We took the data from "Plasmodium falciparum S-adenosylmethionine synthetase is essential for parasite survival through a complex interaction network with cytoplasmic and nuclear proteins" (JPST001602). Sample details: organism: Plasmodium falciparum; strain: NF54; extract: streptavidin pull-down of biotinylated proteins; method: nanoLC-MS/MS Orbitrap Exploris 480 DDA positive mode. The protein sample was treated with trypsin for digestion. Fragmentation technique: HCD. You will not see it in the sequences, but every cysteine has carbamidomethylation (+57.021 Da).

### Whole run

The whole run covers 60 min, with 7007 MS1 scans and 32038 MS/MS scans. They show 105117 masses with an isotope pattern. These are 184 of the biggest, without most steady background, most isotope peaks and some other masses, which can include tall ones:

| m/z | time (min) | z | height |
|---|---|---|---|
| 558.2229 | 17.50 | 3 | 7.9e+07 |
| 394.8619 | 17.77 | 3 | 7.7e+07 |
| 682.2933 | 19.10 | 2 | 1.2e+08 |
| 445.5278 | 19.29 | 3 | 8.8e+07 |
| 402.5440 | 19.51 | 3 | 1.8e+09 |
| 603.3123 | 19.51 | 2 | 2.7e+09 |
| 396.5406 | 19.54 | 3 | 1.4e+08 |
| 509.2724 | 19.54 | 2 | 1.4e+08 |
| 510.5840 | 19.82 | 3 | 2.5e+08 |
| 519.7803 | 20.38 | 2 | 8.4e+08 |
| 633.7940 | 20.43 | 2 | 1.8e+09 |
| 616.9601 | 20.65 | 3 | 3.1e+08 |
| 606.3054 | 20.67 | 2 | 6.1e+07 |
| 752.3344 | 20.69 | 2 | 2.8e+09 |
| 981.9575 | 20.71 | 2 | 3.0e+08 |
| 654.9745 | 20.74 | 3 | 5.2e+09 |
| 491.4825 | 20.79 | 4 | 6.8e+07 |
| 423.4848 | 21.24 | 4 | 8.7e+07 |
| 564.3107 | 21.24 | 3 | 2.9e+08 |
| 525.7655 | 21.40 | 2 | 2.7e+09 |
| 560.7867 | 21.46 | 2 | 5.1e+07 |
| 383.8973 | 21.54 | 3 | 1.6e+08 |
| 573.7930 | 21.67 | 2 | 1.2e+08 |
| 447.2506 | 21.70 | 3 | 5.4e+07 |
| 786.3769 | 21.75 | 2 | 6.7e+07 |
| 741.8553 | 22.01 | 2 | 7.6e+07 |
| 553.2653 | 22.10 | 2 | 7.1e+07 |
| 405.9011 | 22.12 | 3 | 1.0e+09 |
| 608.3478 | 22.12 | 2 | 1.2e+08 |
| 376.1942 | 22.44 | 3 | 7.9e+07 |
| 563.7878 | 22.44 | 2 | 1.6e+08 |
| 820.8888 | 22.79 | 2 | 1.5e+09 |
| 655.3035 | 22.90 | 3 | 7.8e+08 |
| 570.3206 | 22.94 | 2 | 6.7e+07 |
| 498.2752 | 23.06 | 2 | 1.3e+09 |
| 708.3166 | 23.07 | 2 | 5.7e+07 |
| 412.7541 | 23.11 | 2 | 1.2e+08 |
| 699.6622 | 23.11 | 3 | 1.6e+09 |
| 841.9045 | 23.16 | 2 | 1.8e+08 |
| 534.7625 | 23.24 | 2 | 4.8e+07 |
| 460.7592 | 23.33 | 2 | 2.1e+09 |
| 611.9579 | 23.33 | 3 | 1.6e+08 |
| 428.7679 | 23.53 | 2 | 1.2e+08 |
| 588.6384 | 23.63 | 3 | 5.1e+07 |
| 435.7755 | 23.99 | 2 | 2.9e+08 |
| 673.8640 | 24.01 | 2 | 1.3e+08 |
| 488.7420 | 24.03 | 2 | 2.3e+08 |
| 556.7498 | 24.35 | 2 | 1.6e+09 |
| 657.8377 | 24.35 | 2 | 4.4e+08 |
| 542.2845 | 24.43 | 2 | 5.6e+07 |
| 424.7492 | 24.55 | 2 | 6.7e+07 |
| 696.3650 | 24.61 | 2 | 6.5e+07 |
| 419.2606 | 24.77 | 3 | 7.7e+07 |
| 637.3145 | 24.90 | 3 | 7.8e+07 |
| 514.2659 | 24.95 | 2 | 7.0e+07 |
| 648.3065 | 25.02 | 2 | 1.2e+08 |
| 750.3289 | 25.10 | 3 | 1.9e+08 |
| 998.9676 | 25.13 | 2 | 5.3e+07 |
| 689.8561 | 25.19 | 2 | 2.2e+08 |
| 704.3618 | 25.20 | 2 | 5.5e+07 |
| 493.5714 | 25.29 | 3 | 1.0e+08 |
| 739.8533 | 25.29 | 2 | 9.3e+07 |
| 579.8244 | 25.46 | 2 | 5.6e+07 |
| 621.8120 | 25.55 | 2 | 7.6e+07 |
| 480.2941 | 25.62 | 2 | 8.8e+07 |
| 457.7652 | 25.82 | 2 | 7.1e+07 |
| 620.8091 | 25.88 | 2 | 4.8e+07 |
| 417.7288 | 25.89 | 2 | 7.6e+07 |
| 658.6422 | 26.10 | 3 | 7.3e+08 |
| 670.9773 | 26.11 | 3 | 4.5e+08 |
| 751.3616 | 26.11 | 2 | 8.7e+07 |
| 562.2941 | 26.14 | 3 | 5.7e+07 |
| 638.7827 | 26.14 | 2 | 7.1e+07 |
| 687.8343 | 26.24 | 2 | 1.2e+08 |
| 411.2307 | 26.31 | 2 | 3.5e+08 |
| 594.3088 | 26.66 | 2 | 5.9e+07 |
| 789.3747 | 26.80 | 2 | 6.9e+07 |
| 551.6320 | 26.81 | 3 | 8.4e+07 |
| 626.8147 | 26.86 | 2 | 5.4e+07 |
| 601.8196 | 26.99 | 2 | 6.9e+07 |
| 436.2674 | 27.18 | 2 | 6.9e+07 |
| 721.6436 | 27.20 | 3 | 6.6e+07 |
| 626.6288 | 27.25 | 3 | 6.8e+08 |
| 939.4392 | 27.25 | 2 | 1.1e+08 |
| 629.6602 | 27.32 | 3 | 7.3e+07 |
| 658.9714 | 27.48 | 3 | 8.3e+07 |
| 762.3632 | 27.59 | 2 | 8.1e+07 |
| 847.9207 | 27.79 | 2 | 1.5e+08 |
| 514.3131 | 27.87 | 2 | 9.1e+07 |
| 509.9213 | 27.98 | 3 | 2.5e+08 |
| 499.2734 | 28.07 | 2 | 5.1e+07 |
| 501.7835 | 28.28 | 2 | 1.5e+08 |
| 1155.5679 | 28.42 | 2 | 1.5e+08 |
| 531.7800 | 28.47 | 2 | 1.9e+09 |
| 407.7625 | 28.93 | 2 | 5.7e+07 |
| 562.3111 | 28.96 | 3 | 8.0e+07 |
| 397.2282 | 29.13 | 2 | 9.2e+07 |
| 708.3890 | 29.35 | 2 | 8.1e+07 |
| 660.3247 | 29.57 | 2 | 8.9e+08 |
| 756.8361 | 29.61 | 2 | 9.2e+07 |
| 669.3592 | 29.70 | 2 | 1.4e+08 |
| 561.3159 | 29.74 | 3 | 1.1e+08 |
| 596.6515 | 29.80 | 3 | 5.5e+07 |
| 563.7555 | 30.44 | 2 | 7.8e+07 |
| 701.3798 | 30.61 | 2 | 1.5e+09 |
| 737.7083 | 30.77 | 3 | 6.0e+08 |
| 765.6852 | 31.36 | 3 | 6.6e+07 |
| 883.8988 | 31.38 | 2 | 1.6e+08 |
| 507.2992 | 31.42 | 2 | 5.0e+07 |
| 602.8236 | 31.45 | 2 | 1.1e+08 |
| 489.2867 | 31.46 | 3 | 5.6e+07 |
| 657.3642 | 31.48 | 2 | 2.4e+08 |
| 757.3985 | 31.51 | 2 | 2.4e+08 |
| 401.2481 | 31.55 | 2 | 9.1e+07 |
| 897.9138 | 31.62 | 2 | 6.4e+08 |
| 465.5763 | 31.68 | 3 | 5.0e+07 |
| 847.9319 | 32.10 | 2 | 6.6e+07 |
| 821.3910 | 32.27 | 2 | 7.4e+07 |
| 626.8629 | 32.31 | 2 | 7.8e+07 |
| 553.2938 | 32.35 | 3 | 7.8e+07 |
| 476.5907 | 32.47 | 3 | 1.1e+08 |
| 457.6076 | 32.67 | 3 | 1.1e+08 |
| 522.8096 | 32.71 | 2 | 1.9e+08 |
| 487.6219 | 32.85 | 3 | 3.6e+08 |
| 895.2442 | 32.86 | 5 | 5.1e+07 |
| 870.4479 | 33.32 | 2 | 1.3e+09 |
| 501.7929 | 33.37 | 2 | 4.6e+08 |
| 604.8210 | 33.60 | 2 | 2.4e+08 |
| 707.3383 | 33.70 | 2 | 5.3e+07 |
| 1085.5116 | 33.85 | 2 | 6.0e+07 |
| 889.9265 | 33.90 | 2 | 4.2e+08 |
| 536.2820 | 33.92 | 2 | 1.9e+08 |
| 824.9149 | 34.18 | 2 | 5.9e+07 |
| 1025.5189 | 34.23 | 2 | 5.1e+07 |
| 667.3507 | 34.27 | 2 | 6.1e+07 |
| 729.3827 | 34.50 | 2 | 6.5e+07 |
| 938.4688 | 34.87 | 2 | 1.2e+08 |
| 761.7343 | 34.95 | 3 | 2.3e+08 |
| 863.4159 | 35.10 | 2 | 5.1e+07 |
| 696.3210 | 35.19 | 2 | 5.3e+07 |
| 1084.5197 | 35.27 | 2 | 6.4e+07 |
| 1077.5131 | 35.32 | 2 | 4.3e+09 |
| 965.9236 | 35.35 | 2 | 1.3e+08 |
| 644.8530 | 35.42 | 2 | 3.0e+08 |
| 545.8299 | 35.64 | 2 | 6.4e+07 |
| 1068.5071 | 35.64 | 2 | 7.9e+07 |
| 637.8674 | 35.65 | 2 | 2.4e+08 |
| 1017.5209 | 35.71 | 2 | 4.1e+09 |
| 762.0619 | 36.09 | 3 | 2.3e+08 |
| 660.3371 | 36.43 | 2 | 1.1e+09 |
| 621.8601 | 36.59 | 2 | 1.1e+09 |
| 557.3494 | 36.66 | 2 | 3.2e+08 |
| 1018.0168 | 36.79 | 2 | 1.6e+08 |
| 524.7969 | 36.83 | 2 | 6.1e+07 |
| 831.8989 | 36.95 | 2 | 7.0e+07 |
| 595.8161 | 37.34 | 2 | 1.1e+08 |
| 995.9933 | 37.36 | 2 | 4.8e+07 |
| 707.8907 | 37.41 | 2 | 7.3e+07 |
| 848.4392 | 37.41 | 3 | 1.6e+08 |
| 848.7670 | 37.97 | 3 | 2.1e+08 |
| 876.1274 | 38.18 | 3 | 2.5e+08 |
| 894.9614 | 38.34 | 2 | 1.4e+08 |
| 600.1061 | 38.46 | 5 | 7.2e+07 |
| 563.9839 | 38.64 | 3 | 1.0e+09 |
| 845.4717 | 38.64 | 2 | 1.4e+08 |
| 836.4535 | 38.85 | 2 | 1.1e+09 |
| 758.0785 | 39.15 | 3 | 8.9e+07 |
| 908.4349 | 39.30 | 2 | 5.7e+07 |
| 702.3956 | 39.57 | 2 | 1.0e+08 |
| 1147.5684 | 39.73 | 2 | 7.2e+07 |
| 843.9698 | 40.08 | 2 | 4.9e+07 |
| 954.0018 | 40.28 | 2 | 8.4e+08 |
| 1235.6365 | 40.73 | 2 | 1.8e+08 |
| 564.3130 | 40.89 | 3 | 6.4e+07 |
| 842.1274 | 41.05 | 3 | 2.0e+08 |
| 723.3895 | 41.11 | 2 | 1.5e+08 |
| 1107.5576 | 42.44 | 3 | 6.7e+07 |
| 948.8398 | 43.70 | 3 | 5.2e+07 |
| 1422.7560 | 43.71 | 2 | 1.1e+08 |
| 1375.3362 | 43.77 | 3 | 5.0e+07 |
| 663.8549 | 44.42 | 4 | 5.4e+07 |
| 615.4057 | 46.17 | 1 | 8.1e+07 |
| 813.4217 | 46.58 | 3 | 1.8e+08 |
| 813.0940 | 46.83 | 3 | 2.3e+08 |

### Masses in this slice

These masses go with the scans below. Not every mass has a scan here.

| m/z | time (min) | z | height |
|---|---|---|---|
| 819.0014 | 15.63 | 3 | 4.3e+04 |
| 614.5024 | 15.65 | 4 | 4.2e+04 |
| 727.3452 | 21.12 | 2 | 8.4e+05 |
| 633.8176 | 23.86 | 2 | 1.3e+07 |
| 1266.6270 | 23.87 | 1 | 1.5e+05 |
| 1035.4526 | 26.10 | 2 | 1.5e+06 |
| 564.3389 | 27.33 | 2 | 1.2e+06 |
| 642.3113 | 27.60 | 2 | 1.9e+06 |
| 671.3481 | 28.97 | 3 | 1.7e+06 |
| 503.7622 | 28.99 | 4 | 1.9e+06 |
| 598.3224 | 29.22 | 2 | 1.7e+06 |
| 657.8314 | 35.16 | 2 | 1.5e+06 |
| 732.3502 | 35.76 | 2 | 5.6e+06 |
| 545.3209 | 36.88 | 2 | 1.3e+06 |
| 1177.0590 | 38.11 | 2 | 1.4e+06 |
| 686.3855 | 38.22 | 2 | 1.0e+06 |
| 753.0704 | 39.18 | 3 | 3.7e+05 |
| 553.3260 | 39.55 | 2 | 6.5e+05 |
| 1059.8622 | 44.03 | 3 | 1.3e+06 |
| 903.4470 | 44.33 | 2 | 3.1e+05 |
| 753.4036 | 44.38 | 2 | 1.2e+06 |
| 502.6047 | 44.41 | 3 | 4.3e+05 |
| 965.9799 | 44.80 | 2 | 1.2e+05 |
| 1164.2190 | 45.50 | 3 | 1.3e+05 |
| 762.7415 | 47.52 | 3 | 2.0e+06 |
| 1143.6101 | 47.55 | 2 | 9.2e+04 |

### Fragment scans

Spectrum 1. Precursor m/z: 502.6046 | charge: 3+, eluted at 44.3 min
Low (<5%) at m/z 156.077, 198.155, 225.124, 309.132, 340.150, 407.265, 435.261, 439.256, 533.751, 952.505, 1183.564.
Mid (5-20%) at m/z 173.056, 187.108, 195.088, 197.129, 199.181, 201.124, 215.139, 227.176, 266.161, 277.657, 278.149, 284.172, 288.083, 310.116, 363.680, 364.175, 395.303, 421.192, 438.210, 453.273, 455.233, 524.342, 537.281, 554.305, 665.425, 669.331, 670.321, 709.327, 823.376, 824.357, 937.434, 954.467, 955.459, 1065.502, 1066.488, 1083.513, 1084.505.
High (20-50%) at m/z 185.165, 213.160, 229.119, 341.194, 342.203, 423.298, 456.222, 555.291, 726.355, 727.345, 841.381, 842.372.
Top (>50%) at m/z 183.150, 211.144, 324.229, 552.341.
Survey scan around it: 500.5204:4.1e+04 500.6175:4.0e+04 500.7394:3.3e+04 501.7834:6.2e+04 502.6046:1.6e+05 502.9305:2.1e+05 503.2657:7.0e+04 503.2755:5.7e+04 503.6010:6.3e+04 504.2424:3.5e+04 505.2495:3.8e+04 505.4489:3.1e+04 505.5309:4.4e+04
Identified fragments: 284.172: y2+ +HK, 341.194: y3+ +G, 455.233: y4+ +N, 554.305: y5+ +V, 277.657: y5++, 669.331: y6+ +D, 726.355: y7+ +G, 363.680: y7++, 841.381: y8+ +D, 421.192: y8++, 954.467: y9+ +L, 1083.513: y10+ +E, 211.144: b2+ +PI, 324.229: b3+ +L, 423.298: b4+ +V, 552.341: b5+ +E, 665.425: b6+ +L, 952.505: b9+ +DGD, 266.161: y2-H2O+, 438.210: y4-NH3+, 537.281: y5-NH3+, 709.327: y7-NH3+, 823.376: y8-H2O+, 824.357: y8-NH3+, 937.434: y9-NH3+, 1065.502: y10-H2O+, 1066.488: y10-NH3+, 183.150: a2+, 395.303: a4+, 524.342: a5+, 173.056: internal DG, 185.165: internal LV-CO, 195.088: internal GH, 199.181: internal IL-CO, 201.124: internal VE-CO, 213.160: internal LV, 227.176: internal IL, 229.119: internal VE, 288.083: internal DGD, 309.132: internal NGH, 342.203: internal LVE
Candidates, best first:
1) PILVELDGDVNGHK: near certain

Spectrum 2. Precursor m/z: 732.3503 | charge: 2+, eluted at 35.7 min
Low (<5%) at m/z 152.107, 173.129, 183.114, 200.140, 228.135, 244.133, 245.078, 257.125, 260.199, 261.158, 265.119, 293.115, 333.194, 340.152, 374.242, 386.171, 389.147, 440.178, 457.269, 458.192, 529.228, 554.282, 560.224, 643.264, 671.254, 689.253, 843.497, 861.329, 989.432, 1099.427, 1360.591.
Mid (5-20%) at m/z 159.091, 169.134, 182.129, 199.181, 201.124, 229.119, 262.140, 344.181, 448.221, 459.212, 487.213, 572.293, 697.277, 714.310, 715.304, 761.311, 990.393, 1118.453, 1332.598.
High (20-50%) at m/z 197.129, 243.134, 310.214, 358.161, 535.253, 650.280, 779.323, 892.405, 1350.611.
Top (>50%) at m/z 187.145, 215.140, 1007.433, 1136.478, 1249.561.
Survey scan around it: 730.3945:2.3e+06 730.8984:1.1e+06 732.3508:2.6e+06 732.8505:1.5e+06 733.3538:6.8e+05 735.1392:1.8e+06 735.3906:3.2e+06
Identified fragments: 262.140: y2+ +DK, 448.221: y3+ +W, 535.253: y4+ +S, 650.280: y5+ +D, 779.323: y6+ +E, 892.405: y7+ +L, 1007.433: y8+ +D, 1136.478: y9+ +E, 1249.561: y10+ +L, 1350.611: y11+ +T, 215.140: b2+ +IT, 457.269: b4+ +LE, 572.293: b5+ +D, 244.133: y2-H2O+, 761.311: y6-H2O+, 989.432: y8-H2O+, 560.224: y9-NH3++, 1332.598: y11-H2O+, 197.129: b2-H2O+, 310.214: b3-H2O+, 554.282: b5-H2O+, 187.145: a2+, 201.124: internal DL-CO, 229.119: internal DL, 243.134: internal LE, 245.078: internal ED, 340.152: internal LED-H2O, 344.181: internal TLE, 358.161: internal LED, 389.147: internal DSW, 459.212: internal TLED, 159.091: imm(W)
Candidates, best first:
1) ITLEDLEDSWDK: near certain

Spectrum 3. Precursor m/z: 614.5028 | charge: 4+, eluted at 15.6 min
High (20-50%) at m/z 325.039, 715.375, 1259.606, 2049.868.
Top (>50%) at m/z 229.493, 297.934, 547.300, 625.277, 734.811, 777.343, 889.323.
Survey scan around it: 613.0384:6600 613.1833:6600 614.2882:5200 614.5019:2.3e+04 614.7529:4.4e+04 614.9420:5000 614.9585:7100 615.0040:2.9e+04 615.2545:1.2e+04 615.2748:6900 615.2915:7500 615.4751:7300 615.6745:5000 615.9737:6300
Identified fragments: 777.343: y7+, 625.277: y11++, 889.323: b8+
Candidates, best first:
1) DDNKGDEDVSMDDNKGDEDVSR: toss-up

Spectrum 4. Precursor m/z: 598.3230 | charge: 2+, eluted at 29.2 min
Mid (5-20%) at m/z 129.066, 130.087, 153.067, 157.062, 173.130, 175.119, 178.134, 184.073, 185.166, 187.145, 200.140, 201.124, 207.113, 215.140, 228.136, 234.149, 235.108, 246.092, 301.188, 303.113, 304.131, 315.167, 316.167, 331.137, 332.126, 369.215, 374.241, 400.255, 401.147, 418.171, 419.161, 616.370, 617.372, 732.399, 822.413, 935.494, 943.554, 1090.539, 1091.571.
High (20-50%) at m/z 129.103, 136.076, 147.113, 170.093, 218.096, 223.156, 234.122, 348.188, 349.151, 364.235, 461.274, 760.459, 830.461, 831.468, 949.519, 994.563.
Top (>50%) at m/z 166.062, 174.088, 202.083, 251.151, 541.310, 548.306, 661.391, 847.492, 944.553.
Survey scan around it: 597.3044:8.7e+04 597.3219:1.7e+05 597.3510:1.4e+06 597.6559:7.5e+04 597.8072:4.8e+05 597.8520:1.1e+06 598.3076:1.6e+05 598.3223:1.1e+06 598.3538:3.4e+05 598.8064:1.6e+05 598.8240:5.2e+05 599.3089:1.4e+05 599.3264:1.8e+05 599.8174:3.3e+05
Identified fragments: 147.113: y1+ +K, 234.149: y2+ +S, 348.188: y3+ +N, 461.274: y4+ +L, 548.306: y5+ +S, 661.391: y6+ +I, 760.459: y7+ +V, 847.492: y8+ +S, 994.563: y9+ +F, 202.083: b2+ +NS, 349.151: b3+ +F, 129.103: y1-H2O+, 130.087: y1-NH3+, 830.461: y8-NH3+, 184.073: b2-H2O+, 332.126: b3-NH3+, 418.171: b4-H2O+, 419.161: b4-NH3+, 174.088: a2+, 315.167: internal SLN
Candidates, best first:
1) NSFSVISLNSK: near certain
Likely also present: IHLVDIENIK (2+), giving 251.151: b2+, 364.235: b3+, 374.241: y3+, 616.370: y5+, 943.554: y8+

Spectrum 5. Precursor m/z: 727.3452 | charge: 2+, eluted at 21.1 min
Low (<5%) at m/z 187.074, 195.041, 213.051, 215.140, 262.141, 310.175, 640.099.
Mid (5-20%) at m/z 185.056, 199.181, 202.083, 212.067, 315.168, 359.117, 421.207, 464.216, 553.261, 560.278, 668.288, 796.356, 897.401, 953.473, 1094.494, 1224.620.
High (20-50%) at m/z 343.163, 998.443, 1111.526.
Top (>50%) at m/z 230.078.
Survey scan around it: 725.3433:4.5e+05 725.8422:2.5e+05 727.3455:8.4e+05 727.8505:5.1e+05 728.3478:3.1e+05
Identified fragments: 310.175: y2+ +YK, 553.261: y4+ +DQ, 668.288: y5+ +D, 796.356: y6+ +Q, 897.401: y7+ +T, 998.443: y8+ +T, 1111.526: y9+ +I, 1224.620: y10+ +I, 230.078: b2+ +DN, 343.163: b3+ +I, 421.207: y3-NH3+, 1094.494: y9-NH3+, 212.067: b2-H2O+, 213.051: b2-NH3+, 202.083: a2+, 315.168: a3+, 215.140: internal IT, 359.117: internal QDD
Candidates, best first:
1) DNIITTQDDQYK: near certain

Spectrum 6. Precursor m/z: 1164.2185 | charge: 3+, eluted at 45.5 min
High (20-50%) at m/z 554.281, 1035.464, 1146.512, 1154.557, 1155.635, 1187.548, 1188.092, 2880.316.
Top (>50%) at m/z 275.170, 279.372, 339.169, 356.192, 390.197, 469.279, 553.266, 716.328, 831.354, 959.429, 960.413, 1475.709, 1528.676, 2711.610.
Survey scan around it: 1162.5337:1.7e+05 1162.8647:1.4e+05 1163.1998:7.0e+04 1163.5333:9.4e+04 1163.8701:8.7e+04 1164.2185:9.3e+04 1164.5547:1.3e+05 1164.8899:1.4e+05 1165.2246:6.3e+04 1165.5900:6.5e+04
Identified fragments: 275.170: y2+ +QK, 390.197: y3+ +D, 553.266: y4+ +Y, 716.328: y5+ +Y, 831.354: y6+ +D, 959.429: y7+ +Q, 1528.676: y12+, 1187.548: y19++, 356.192: b3+ +QNI, 469.279: b4+ +L, 339.169: b3-NH3+
Candidates, best first:
1) QNILFGDIESNIFNEDIDLNNIQDYYDQK: very likely

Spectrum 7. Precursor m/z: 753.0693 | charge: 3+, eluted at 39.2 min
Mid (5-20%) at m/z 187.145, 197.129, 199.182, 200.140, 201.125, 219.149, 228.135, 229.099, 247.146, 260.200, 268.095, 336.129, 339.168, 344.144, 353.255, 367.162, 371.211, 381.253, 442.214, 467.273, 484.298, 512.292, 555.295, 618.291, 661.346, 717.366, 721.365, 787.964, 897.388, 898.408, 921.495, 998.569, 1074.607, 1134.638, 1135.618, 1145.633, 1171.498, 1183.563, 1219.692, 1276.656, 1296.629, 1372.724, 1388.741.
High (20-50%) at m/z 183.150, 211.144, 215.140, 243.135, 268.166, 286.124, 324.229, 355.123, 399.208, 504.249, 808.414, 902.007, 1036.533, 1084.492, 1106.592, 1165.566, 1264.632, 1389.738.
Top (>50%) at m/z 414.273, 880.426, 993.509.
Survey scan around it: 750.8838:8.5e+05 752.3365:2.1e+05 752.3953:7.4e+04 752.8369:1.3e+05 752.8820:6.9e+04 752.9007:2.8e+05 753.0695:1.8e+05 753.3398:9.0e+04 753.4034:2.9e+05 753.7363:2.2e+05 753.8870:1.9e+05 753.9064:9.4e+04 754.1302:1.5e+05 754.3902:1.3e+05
Identified fragments: 504.249: y4+, 618.291: y5+ +N, 717.366: y6+ +V, 880.426: y7+ +Y, 993.509: y8+ +I, 1106.592: y9+ +L, 1219.692: y10+ +L, 228.135: b2+ +NI, 1036.533: b9+, 200.140: a2+, 268.166: internal GPL, 286.124: internal MGP, 324.229: internal PLL, 381.253: internal GPLL, 399.208: internal MGPL, 442.214: internal VNPM
Candidates, best first:
1) NIFFTKMGPLLIYVNPMEK via the M+2 peak: likely
2) N(+0.98)IFFTKMGPLLIYVNPMEK via the M+1 peak: long shot

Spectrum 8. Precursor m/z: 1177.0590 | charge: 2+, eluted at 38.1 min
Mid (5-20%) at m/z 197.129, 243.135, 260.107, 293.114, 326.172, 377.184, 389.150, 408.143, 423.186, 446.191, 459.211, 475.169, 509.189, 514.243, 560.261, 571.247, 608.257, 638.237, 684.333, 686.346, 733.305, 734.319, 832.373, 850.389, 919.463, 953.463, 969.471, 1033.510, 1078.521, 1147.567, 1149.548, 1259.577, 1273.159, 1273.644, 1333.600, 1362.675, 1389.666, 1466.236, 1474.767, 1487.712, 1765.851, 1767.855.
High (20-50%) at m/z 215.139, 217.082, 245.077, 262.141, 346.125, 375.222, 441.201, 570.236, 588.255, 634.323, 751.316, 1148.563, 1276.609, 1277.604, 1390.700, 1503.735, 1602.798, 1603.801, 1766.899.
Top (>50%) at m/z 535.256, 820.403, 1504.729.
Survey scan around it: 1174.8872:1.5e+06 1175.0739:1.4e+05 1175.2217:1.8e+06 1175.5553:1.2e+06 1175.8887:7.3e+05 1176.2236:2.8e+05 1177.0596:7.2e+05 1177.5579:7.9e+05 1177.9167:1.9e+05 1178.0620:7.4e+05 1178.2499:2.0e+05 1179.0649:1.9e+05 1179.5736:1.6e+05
Identified fragments: 262.141: y2+ +DK, 375.222: y3+ +I, 535.256: y4+ +C, 634.323: y5+ +V, 820.403: y6+ +W, 919.463: y7+ +V, 1033.510: y8+ +N, 1147.567: y9+ +N, 1276.609: y10+ +E, 1389.666: y11+ +L, 1503.735: y12+ +N, 1602.798: y13+ +V, 1765.851: y14+ +Y, 243.135: b2+ +EI, 459.211: b4+ +TD, 588.255: b5+ +E, 751.316: b6+ +Y, 850.389: b7+ +V, 1259.577: y10-NH3+, 686.346: y11-H2O++, 326.172: b3-H2O+, 441.201: b4-H2O+, 570.236: b5-H2O+, 733.305: b6-H2O+, 832.373: b7-H2O+, 215.139: a2+, 560.261: a5+, 217.082: internal TD, 245.077: internal DE, 260.107: internal VC, 293.114: internal EY, 346.125: internal TDE, 377.184: internal YVN, 389.150: internal CID, 408.143: internal DEY, 509.189: internal TDEY, 514.243: internal NNVW, 1277.604: y10+ M+1, 1504.729: y12+ M+1, 1603.801: y13+ M+1
Candidates, best first:
1) EITDEYVNLENNVWVCIDK: near certain

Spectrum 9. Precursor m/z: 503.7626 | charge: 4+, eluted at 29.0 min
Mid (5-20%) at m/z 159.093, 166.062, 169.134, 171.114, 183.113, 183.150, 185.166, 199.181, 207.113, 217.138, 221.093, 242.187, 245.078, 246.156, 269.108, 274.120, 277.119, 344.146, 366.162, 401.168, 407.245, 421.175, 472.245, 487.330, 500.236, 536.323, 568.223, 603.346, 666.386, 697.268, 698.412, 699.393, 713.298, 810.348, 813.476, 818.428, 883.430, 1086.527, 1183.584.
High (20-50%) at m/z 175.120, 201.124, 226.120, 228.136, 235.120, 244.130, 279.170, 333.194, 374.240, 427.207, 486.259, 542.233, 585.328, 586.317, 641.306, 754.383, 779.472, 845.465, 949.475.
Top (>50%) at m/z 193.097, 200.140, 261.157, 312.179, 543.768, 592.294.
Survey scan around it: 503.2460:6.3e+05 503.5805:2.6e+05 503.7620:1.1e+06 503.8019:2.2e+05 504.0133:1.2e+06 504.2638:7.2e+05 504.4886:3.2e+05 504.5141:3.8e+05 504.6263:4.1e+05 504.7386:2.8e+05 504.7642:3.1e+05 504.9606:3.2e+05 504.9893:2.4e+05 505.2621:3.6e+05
Identified fragments: 261.157: y2+ +NK, 374.240: y3+ +I, 487.330: y4+ +L, 818.428: y7+ +SDE, 949.475: y8+ +M, 1086.527: y9+ +H, 543.768: y9++, 1183.584: y10+ +P, 592.294: y10++, 242.187: b2+ +IK, 486.259: b4+ +DE, 585.328: b5+ +V, 698.412: b6+ +I, 244.130: y2-NH3+, 235.120: b4-NH3++, 344.146: internal DEV, 366.162: internal MPH, 472.245: internal KDEV, 568.223: internal PHMSD, 697.268: internal PHMSDE
Candidates, best first:
1) IKDEVIMPHMSDELINK: near certain

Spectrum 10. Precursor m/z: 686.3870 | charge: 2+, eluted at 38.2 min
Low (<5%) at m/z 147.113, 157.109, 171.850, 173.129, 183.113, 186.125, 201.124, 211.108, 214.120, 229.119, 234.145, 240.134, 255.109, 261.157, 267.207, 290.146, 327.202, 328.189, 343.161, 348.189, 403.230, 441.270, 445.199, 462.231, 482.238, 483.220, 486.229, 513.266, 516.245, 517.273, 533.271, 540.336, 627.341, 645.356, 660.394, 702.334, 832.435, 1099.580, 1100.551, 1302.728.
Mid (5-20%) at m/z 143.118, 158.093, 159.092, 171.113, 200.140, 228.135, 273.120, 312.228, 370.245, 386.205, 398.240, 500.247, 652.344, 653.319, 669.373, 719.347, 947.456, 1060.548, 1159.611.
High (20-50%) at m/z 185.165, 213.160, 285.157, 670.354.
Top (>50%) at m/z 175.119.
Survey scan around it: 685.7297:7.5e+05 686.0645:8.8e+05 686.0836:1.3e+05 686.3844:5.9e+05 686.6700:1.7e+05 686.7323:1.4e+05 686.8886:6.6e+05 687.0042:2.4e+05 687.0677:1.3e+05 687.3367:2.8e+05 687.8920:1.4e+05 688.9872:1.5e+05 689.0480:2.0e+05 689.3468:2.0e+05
Identified fragments: 147.113: y1+ +K, 261.157: y2+ +N, 348.189: y3+ +S, 462.231: y4+ +N, 533.271: y5+ +A, 719.347: y6+ +W, 832.435: y7+ +I, 947.456: y8+ +D, 1060.548: y9+ +L, 1159.611: y10+ +V, 213.160: b2+ +VL, 312.228: b3+ +V, 540.336: b5+ +LD, 445.199: y4-NH3+, 516.245: y5-NH3+, 185.165: a2+, 255.109: internal ANS-H2O, 273.120: internal ANS, 328.189: internal VLD, 441.270: internal LVLD, 159.092: imm(W)
Candidates, best first:
1) VLVLDIWANSNK: near certain

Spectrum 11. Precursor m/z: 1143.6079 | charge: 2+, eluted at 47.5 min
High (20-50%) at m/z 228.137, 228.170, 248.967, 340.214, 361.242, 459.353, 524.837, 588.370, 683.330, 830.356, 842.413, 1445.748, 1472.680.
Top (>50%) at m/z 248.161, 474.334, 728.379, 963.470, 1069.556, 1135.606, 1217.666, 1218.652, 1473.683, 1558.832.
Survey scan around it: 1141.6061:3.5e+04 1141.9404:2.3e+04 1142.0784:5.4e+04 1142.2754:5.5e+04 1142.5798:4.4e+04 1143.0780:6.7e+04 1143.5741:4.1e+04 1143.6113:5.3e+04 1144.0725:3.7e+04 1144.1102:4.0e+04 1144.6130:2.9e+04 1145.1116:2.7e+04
Identified fragments: 248.161: y2+ +TK, 361.242: y3+ +L, 474.334: y4+ +L, 588.370: y5+ +N, 1217.666: y10+, 1558.832: y13+ +NNI, 228.170: b2+ +KV, 728.379: b6+, 842.413: b7+ +N, 1069.556: b9+ +NI, 1472.680: b12+ +CQD, 963.470: b16++, 1473.683: b12+ M+1
Candidates, best first:
1) KVEEELNNICQDILNLLTK: near certain

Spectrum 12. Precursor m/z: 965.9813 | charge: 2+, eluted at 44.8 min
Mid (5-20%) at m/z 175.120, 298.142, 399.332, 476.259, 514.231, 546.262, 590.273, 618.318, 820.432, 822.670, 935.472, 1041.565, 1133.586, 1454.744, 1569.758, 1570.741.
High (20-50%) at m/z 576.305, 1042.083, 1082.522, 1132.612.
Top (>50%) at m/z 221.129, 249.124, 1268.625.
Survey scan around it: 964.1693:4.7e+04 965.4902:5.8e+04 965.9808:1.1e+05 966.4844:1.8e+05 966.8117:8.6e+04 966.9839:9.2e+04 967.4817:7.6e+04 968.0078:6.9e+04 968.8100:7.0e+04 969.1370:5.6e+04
Identified fragments: 576.305: y5+, 820.432: y7+ +ML, 935.472: y8+ +D, 1082.522: y9+ +F, 1268.625: y11+ +SV, 1454.744: y13+ +SV, 1569.758: y14+ +D, 249.124: b2+ +TF, 546.262: b5-H2O+, 221.129: a2+
Candidates, best first:
1) TFIDSVSVFDMLTEAQK: very likely

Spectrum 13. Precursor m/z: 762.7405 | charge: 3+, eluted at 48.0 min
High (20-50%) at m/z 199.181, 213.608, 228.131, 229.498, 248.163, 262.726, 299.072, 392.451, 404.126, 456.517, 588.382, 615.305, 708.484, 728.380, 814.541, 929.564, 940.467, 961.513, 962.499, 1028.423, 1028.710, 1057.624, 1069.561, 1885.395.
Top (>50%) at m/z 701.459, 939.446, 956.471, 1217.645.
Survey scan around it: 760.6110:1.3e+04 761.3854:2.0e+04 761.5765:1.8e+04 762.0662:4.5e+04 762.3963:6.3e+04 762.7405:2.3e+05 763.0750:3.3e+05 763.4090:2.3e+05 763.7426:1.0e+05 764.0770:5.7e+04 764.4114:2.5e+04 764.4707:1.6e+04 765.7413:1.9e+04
The same neutral mass as scan 11, in a different charge state and at about the same time. Recurring here: scan 11's b6+, b9+, y2+, y5+ and y10+.
Identified fragments: 248.163: y2+ +TK, 588.382: y5+ +NLL, 701.459: y6+ +L, 814.541: y7+ +I, 929.564: y8+ +D, 1057.624: y9+ +Q, 1217.645: y10+ +C, 615.305: b5+, 728.380: b6+ +L, 956.471: b8+ +NN, 1069.561: b9+ +I, 939.446: b8-NH3+, 404.126: internal CQD
Candidates, best first:
1) KVEEELNNICQDILNLLTK: near certain

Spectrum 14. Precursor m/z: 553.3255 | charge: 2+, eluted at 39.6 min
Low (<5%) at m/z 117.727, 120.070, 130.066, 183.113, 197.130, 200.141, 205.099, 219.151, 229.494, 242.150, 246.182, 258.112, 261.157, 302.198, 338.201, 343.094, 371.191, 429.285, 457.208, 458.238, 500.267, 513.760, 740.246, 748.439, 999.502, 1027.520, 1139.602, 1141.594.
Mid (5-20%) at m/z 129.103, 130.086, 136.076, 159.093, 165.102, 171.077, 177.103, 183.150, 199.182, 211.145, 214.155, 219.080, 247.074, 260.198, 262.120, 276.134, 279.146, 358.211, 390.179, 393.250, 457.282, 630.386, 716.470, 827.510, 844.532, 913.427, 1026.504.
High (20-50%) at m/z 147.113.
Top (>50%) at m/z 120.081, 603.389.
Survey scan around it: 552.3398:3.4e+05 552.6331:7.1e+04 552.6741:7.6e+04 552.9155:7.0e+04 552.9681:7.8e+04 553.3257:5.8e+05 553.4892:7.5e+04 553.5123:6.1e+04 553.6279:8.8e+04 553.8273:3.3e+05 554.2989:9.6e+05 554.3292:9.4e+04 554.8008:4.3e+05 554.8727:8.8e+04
Identified fragments: 147.113: y1+ +K, 246.182: y2+ +V, 393.250: y3+ +F, 603.389: y5+ +PI, 302.198: y5++, 716.470: y6+ +I, 844.532: y7+ +Q, 262.120: b3+ +GGF, 390.179: b4+ +Q, 129.103: y1-H2O+, 130.086: y1-NH3+, 827.510: y7-NH3+, 177.103: internal GF-CO, 183.150: internal IP-CO, 205.099: internal GF, 211.145: internal IP, 214.155: internal QI-CO, 242.150: internal QI, 276.134: internal FQ, 358.211: internal PIF, 457.282: internal PIFV, 120.081: imm(F)
Candidates, best first:
1) GGFQIPIFVK: near certain

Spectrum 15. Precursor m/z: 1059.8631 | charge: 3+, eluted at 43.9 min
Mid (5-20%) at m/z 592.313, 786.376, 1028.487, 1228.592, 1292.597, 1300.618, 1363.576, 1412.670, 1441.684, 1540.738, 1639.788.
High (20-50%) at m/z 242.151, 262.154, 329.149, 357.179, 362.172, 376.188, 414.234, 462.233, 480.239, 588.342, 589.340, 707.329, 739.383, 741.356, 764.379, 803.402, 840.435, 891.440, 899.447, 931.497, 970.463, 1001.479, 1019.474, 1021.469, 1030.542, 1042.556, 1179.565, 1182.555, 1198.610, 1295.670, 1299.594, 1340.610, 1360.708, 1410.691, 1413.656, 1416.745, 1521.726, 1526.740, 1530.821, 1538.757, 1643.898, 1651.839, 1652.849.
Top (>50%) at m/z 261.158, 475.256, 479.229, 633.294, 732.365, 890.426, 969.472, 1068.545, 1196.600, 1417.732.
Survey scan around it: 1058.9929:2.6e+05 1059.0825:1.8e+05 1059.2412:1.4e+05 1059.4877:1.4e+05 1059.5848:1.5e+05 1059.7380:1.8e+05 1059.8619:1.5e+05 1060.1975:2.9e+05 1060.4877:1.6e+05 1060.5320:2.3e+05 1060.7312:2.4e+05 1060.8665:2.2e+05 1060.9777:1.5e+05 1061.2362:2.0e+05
Identified fragments: 261.158: y2+ +NK, 479.229: y4+ +SM, 592.313: y5+ +I, 739.383: y6+ +F, 840.435: y7+ +T, 969.472: y8+ +E, 1068.545: y9+ +V, 1196.600: y10+ +Q, 1295.670: y11+ +V, 1410.691: y12+ +D, 1538.757: y13+ +Q, 1651.839: y14+ +L, 786.376: b7+, 899.447: b8+ +I, 1028.487: b9+ +E, 1228.592: b11+ +EA, 1299.594: b12+ +A, 1413.656: b13+ +N, 707.329: b13++, 1526.740: b14+ +I, 1179.565: y10-NH3+, 1521.726: y13-NH3+, 357.179: internal NIE, 1652.849: y14+ M+1
Candidates, best first:
1) IKEEDGNIEEAANILQDVQVETFISMNK: near certain
Likely also present: IDFVLIGSEIVTDNGGIINK (2+), giving 376.188: b3+, 475.256: b4+, 588.342: b5+, 1416.745: y14+

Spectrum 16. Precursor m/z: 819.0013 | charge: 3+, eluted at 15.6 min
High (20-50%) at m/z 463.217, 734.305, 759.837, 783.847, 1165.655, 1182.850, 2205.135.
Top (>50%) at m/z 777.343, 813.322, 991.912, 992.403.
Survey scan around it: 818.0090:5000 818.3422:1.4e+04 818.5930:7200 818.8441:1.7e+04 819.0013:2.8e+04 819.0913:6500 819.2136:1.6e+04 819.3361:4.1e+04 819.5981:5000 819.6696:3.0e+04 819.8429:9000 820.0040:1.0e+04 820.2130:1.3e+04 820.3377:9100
Identified fragments: 777.343: y7+, 734.305: y13++, 783.847: y14++ +V, 991.912: y18++, 813.322: precursor-NH3+++
Candidates, best first:
1) DDNKGDEDVSMDDNKGDEDVSR: toss-up

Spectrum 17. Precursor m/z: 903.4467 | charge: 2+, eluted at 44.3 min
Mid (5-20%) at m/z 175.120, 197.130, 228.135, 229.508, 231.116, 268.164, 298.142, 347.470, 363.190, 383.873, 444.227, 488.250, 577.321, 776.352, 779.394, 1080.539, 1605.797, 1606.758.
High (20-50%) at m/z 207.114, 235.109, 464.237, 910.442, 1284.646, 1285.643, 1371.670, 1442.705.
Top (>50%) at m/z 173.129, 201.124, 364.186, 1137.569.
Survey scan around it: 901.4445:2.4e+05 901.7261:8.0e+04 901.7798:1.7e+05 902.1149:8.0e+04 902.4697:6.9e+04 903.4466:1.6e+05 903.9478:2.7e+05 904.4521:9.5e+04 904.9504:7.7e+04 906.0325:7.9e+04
Identified fragments: 363.190: y3+ +TDK, 464.237: y4+ +T, 577.321: y5+ +L, 779.394: y7+ +MA, 910.442: y8+ +M, 1080.539: y10+ +GL, 1137.569: y11+ +G, 1284.646: y12+ +F, 1371.670: y13+ +S, 1442.705: y14+ +A, 201.124: b2+ +TV, 364.186: b3+ +Y, 173.129: a2+, 207.114: internal YA-CO, 228.135: internal GGL, 235.109: internal YA, 1285.643: y12+ M+1
Candidates, best first:
1) TVYASFGGLMMALTTDK: near certain

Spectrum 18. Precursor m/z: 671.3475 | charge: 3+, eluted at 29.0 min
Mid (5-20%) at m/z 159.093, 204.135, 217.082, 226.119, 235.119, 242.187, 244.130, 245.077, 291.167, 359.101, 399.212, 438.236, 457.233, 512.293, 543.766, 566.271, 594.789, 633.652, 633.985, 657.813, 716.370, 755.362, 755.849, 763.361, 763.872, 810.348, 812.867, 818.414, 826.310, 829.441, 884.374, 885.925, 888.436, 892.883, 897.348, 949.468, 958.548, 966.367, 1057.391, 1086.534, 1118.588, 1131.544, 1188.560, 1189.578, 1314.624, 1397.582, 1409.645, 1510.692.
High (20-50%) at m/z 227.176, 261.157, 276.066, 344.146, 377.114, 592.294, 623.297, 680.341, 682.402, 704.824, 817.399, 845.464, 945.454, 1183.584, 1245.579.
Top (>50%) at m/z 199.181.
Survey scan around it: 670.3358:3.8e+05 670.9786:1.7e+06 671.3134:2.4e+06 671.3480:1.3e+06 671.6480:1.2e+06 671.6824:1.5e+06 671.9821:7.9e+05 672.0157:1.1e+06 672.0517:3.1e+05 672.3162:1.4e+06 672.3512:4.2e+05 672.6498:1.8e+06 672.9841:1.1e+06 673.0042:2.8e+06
The same neutral mass as scan 9, in a different charge state and at about the same time. Shared peaks include that scan's b2+, y2+, y8+, y9+, y9++, y10+ and y10++.
Identified fragments: 261.157: y2+ +NK, 949.468: y8+, 1086.534: y9+ +H, 543.766: y9++, 1183.584: y10+ +P, 592.294: y10++, 1314.624: y11+ +M, 657.813: y11++, 885.925: y15++, 633.652: y16+++ +K, 242.187: b2+ +IK, 829.441: b7+, 763.361: b13++, 244.130: y2-NH3+, 235.119: b4-NH3++, 344.146: internal DEV, 457.233: internal DEVI, 633.985: y16+++ M+1
Candidates, best first:
1) IKDEVIMPHMSDELINK: near certain
Likely also present: IICDTYGGWGAHGGGAFSGK (3+), giving 204.135: y2+, 227.176: b2+, 291.167: y3+, 438.236: y4+, 680.341: y8+, 817.399: y9+, 888.436: y10+, 945.454: y11+, 1188.560: y13+, 1245.579: y14+

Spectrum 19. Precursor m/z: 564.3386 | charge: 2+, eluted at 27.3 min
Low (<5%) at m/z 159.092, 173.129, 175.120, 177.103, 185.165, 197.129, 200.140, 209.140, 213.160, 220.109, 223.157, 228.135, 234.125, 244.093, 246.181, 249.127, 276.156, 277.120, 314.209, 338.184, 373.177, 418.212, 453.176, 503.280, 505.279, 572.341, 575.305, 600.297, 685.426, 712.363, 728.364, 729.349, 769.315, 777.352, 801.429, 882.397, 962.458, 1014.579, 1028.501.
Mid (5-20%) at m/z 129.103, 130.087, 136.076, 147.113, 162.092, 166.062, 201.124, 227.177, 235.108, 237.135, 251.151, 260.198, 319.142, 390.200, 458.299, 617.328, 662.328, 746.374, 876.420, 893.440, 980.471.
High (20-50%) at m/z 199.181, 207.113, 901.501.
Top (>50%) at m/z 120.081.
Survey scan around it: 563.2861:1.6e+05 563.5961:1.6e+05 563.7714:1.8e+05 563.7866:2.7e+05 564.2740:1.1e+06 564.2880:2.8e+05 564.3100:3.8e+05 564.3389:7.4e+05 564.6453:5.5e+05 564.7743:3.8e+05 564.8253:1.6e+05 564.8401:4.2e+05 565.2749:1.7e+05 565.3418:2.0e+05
Identified fragments: 147.113: y1+ +K, 260.198: y2+ +L, 458.299: y4+ +PT, 572.341: y5+ +N, 685.426: y6+ +L, 901.501: y8+ +SE, 1014.579: y9+ +I, 227.177: b2+ +II, 314.209: b3+ +S, 129.103: y1-H2O+, 130.087: y1-NH3+, 199.181: a2+
Candidates, best first:
1) IISELNPTLK: near certain
Likely also present: VHTVLISTQHAEDIK (3+), giving 237.135: b2+, 338.184: b3+, 575.305: y5+, 712.363: y6+, 1028.501: y9+

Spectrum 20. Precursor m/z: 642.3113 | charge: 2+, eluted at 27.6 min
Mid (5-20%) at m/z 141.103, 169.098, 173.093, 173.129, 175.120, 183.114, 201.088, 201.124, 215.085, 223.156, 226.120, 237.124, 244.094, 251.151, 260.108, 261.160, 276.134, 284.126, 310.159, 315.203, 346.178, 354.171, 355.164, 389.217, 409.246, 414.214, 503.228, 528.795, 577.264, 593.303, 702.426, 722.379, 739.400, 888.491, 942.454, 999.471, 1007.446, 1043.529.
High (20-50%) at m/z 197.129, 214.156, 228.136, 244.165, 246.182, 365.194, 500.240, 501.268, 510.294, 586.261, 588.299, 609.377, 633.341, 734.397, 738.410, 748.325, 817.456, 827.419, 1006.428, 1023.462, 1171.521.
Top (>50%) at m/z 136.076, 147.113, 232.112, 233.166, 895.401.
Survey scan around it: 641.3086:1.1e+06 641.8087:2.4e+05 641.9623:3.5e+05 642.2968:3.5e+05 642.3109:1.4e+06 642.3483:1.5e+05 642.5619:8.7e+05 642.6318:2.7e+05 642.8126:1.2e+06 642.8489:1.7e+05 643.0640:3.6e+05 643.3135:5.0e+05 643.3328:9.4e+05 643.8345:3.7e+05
Identified fragments: 147.113: y1+ +K, 501.268: y4+ +PQE, 588.299: y5+ +S, 748.325: y6+ +C, 895.401: y7+ +F, 1023.462: y8+ +Q, 261.160: b2+ +LF, 389.217: b3+ +Q, 1006.428: y8-NH3+, 503.228: y8-H2O++, 233.166: a2+, 355.164: internal PQE
Candidates, best first:
1) LFQFCSPQEK: near certain

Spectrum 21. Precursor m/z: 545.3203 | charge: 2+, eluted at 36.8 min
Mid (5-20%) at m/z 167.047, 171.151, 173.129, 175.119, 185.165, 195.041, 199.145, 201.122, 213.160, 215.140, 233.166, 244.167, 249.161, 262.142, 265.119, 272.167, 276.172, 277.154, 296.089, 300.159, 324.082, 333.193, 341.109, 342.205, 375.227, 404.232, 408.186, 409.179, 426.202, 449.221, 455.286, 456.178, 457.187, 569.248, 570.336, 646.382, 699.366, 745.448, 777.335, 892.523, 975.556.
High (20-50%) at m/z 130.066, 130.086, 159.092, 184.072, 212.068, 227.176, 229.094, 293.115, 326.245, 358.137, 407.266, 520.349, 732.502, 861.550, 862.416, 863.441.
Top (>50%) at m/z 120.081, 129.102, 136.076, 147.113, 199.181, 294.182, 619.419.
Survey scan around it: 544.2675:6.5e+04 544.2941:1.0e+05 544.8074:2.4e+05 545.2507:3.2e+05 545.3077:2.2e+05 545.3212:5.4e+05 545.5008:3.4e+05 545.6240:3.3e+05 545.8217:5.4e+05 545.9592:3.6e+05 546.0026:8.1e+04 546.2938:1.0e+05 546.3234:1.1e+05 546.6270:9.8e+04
Identified fragments: 147.113: y1+ +K, 294.182: y2+ +F, 407.266: y3+ +L, 520.349: y4+ +L, 619.419: y5+ +V, 732.502: y6+ +L, 861.550: y7+ +E, 229.094: b2+ +NN, 358.137: b3+ +E, 129.102: y1-H2O+, 130.086: y1-NH3+, 276.172: y2-H2O+, 277.154: y2-NH3+, 212.068: b2-NH3+, 341.109: b3-NH3+, 326.245: internal LVL, 342.205: internal ELV, 455.286: internal ELVL, 120.081: imm(F)
Candidates, best first:
1) NNELVLLFK: near certain

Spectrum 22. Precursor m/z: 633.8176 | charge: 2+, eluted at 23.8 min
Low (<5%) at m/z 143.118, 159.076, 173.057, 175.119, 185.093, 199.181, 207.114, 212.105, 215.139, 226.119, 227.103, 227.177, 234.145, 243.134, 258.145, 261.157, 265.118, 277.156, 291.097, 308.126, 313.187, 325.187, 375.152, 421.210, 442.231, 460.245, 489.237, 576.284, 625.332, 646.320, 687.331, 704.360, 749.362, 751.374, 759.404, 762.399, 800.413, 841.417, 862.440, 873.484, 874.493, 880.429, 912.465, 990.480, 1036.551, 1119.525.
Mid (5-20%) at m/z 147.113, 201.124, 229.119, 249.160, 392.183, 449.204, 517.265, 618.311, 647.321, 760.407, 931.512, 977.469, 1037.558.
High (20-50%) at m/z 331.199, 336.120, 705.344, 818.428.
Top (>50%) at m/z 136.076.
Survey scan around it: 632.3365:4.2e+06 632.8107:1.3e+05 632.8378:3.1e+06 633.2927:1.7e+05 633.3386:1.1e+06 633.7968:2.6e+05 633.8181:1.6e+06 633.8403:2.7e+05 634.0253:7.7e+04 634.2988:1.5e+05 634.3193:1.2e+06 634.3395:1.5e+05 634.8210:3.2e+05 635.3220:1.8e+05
Identified fragments: 147.113: y1+ +K, 234.145: y2+ +S, 331.199: y3+ +P, 460.245: y4+ +E, 517.265: y5+ +G, 618.311: y6+ +T, 705.344: y7+ +S, 818.428: y8+ +I, 931.512: y9+ +L, 173.057: b2+ +DG, 336.120: b3+ +Y, 449.204: b4+ +L, 313.187: y3-H2O+, 442.231: y4-H2O+, 687.331: y7-H2O+, 800.413: y8-H2O+, 308.126: a3+, 421.210: a4+, 159.076: internal TG, 185.093: internal PS, 199.181: internal LI-CO, 201.124: internal IS, 227.103: internal EP, 227.177: internal LI, 249.160: internal YL-CO, 277.156: internal YL, 375.152: internal STGE, 136.076: imm(Y)
Candidates, best first:
1) DGYLISTGEPSK: near certain

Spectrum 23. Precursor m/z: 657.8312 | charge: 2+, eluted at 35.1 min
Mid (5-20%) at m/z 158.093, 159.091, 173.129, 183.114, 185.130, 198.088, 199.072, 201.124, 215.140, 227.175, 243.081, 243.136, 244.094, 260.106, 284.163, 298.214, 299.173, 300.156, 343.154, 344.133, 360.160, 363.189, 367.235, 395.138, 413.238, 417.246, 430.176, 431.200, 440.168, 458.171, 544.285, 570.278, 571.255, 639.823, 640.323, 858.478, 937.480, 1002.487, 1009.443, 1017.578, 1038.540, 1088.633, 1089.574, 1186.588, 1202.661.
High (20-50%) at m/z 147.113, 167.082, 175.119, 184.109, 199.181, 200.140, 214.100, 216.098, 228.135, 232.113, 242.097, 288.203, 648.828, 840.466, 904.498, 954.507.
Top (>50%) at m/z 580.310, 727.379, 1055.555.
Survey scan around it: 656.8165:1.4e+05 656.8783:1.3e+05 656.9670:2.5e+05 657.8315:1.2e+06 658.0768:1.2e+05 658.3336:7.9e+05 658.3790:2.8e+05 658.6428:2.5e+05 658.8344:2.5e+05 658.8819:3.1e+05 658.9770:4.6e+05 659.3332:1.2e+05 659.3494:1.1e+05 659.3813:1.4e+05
Identified fragments: 175.119: y1+ +R, 288.203: y2+ +L, 417.246: y3+ +E, 580.310: y4+ +Y, 727.379: y5+ +F, 840.466: y6+ +L, 954.507: y7+ +N, 1055.555: y8+ +T, 1186.588: y9+ +M, 260.106: b2+ +QM, 158.093: y1-NH3+, 937.480: y7-NH3+, 242.097: b2-H2O+, 243.081: b2-NH3+, 458.171: b4-NH3+, 571.255: b5-NH3+, 1009.443: b8-H2O+, 232.113: a2+, 648.828: precursor-H2O++, 198.088: internal TN-H2O, 200.140: internal NL-CO, 215.140: internal EL-CO, 216.098: internal TN, 228.135: internal NL, 243.136: internal EL
Candidates, best first:
1) QMTNLFYELR: near certain

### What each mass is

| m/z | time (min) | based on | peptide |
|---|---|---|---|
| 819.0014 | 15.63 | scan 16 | DDNKGDEDVSMDDNKGDEDVSR (uncertain) |
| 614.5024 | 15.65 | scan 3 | DDNKGDEDVSMDDNKGDEDVSR (uncertain) |
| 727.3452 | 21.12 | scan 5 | DNIITTQDDQYK |
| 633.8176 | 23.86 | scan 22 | DGYLISTGEPSK |
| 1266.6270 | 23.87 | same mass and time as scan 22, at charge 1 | DGYLISTGEPSK |
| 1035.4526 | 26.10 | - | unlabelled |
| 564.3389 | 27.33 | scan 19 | IISELNPTLK |
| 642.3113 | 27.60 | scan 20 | LFQFCSPQEK |
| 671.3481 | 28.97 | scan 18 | IKDEVIMPHMSDELINK |
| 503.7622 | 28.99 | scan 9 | IKDEVIMPHMSDELINK |
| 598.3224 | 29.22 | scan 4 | NSFSVISLNSK |
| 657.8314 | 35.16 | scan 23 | QMTNLFYELR |
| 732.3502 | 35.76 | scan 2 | ITLEDLEDSWDK |
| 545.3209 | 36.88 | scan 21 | NNELVLLFK |
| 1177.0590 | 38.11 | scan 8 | EITDEYVNLENNVWVCIDK |
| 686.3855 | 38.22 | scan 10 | VLVLDIWANSNK |
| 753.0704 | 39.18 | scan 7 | NIFFTKMGPLLIYVNPMEK via the M+2 peak (uncertain) |
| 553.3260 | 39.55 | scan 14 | GGFQIPIFVK |
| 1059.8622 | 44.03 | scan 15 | IKEEDGNIEEAANILQDVQVETFISMNK |
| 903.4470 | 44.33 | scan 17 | TVYASFGGLMMALTTDK |
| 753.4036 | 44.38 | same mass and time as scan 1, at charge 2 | PILVELDGDVNGHK |
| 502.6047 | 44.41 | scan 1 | PILVELDGDVNGHK |
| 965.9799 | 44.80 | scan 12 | TFIDSVSVFDMLTEAQK |
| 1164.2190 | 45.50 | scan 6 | QNILFGDIESNIFNEDIDLNNIQDYYDQK |
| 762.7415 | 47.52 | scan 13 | KVEEELNNICQDILNLLTK |
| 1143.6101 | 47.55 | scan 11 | KVEEELNNICQDILNLLTK |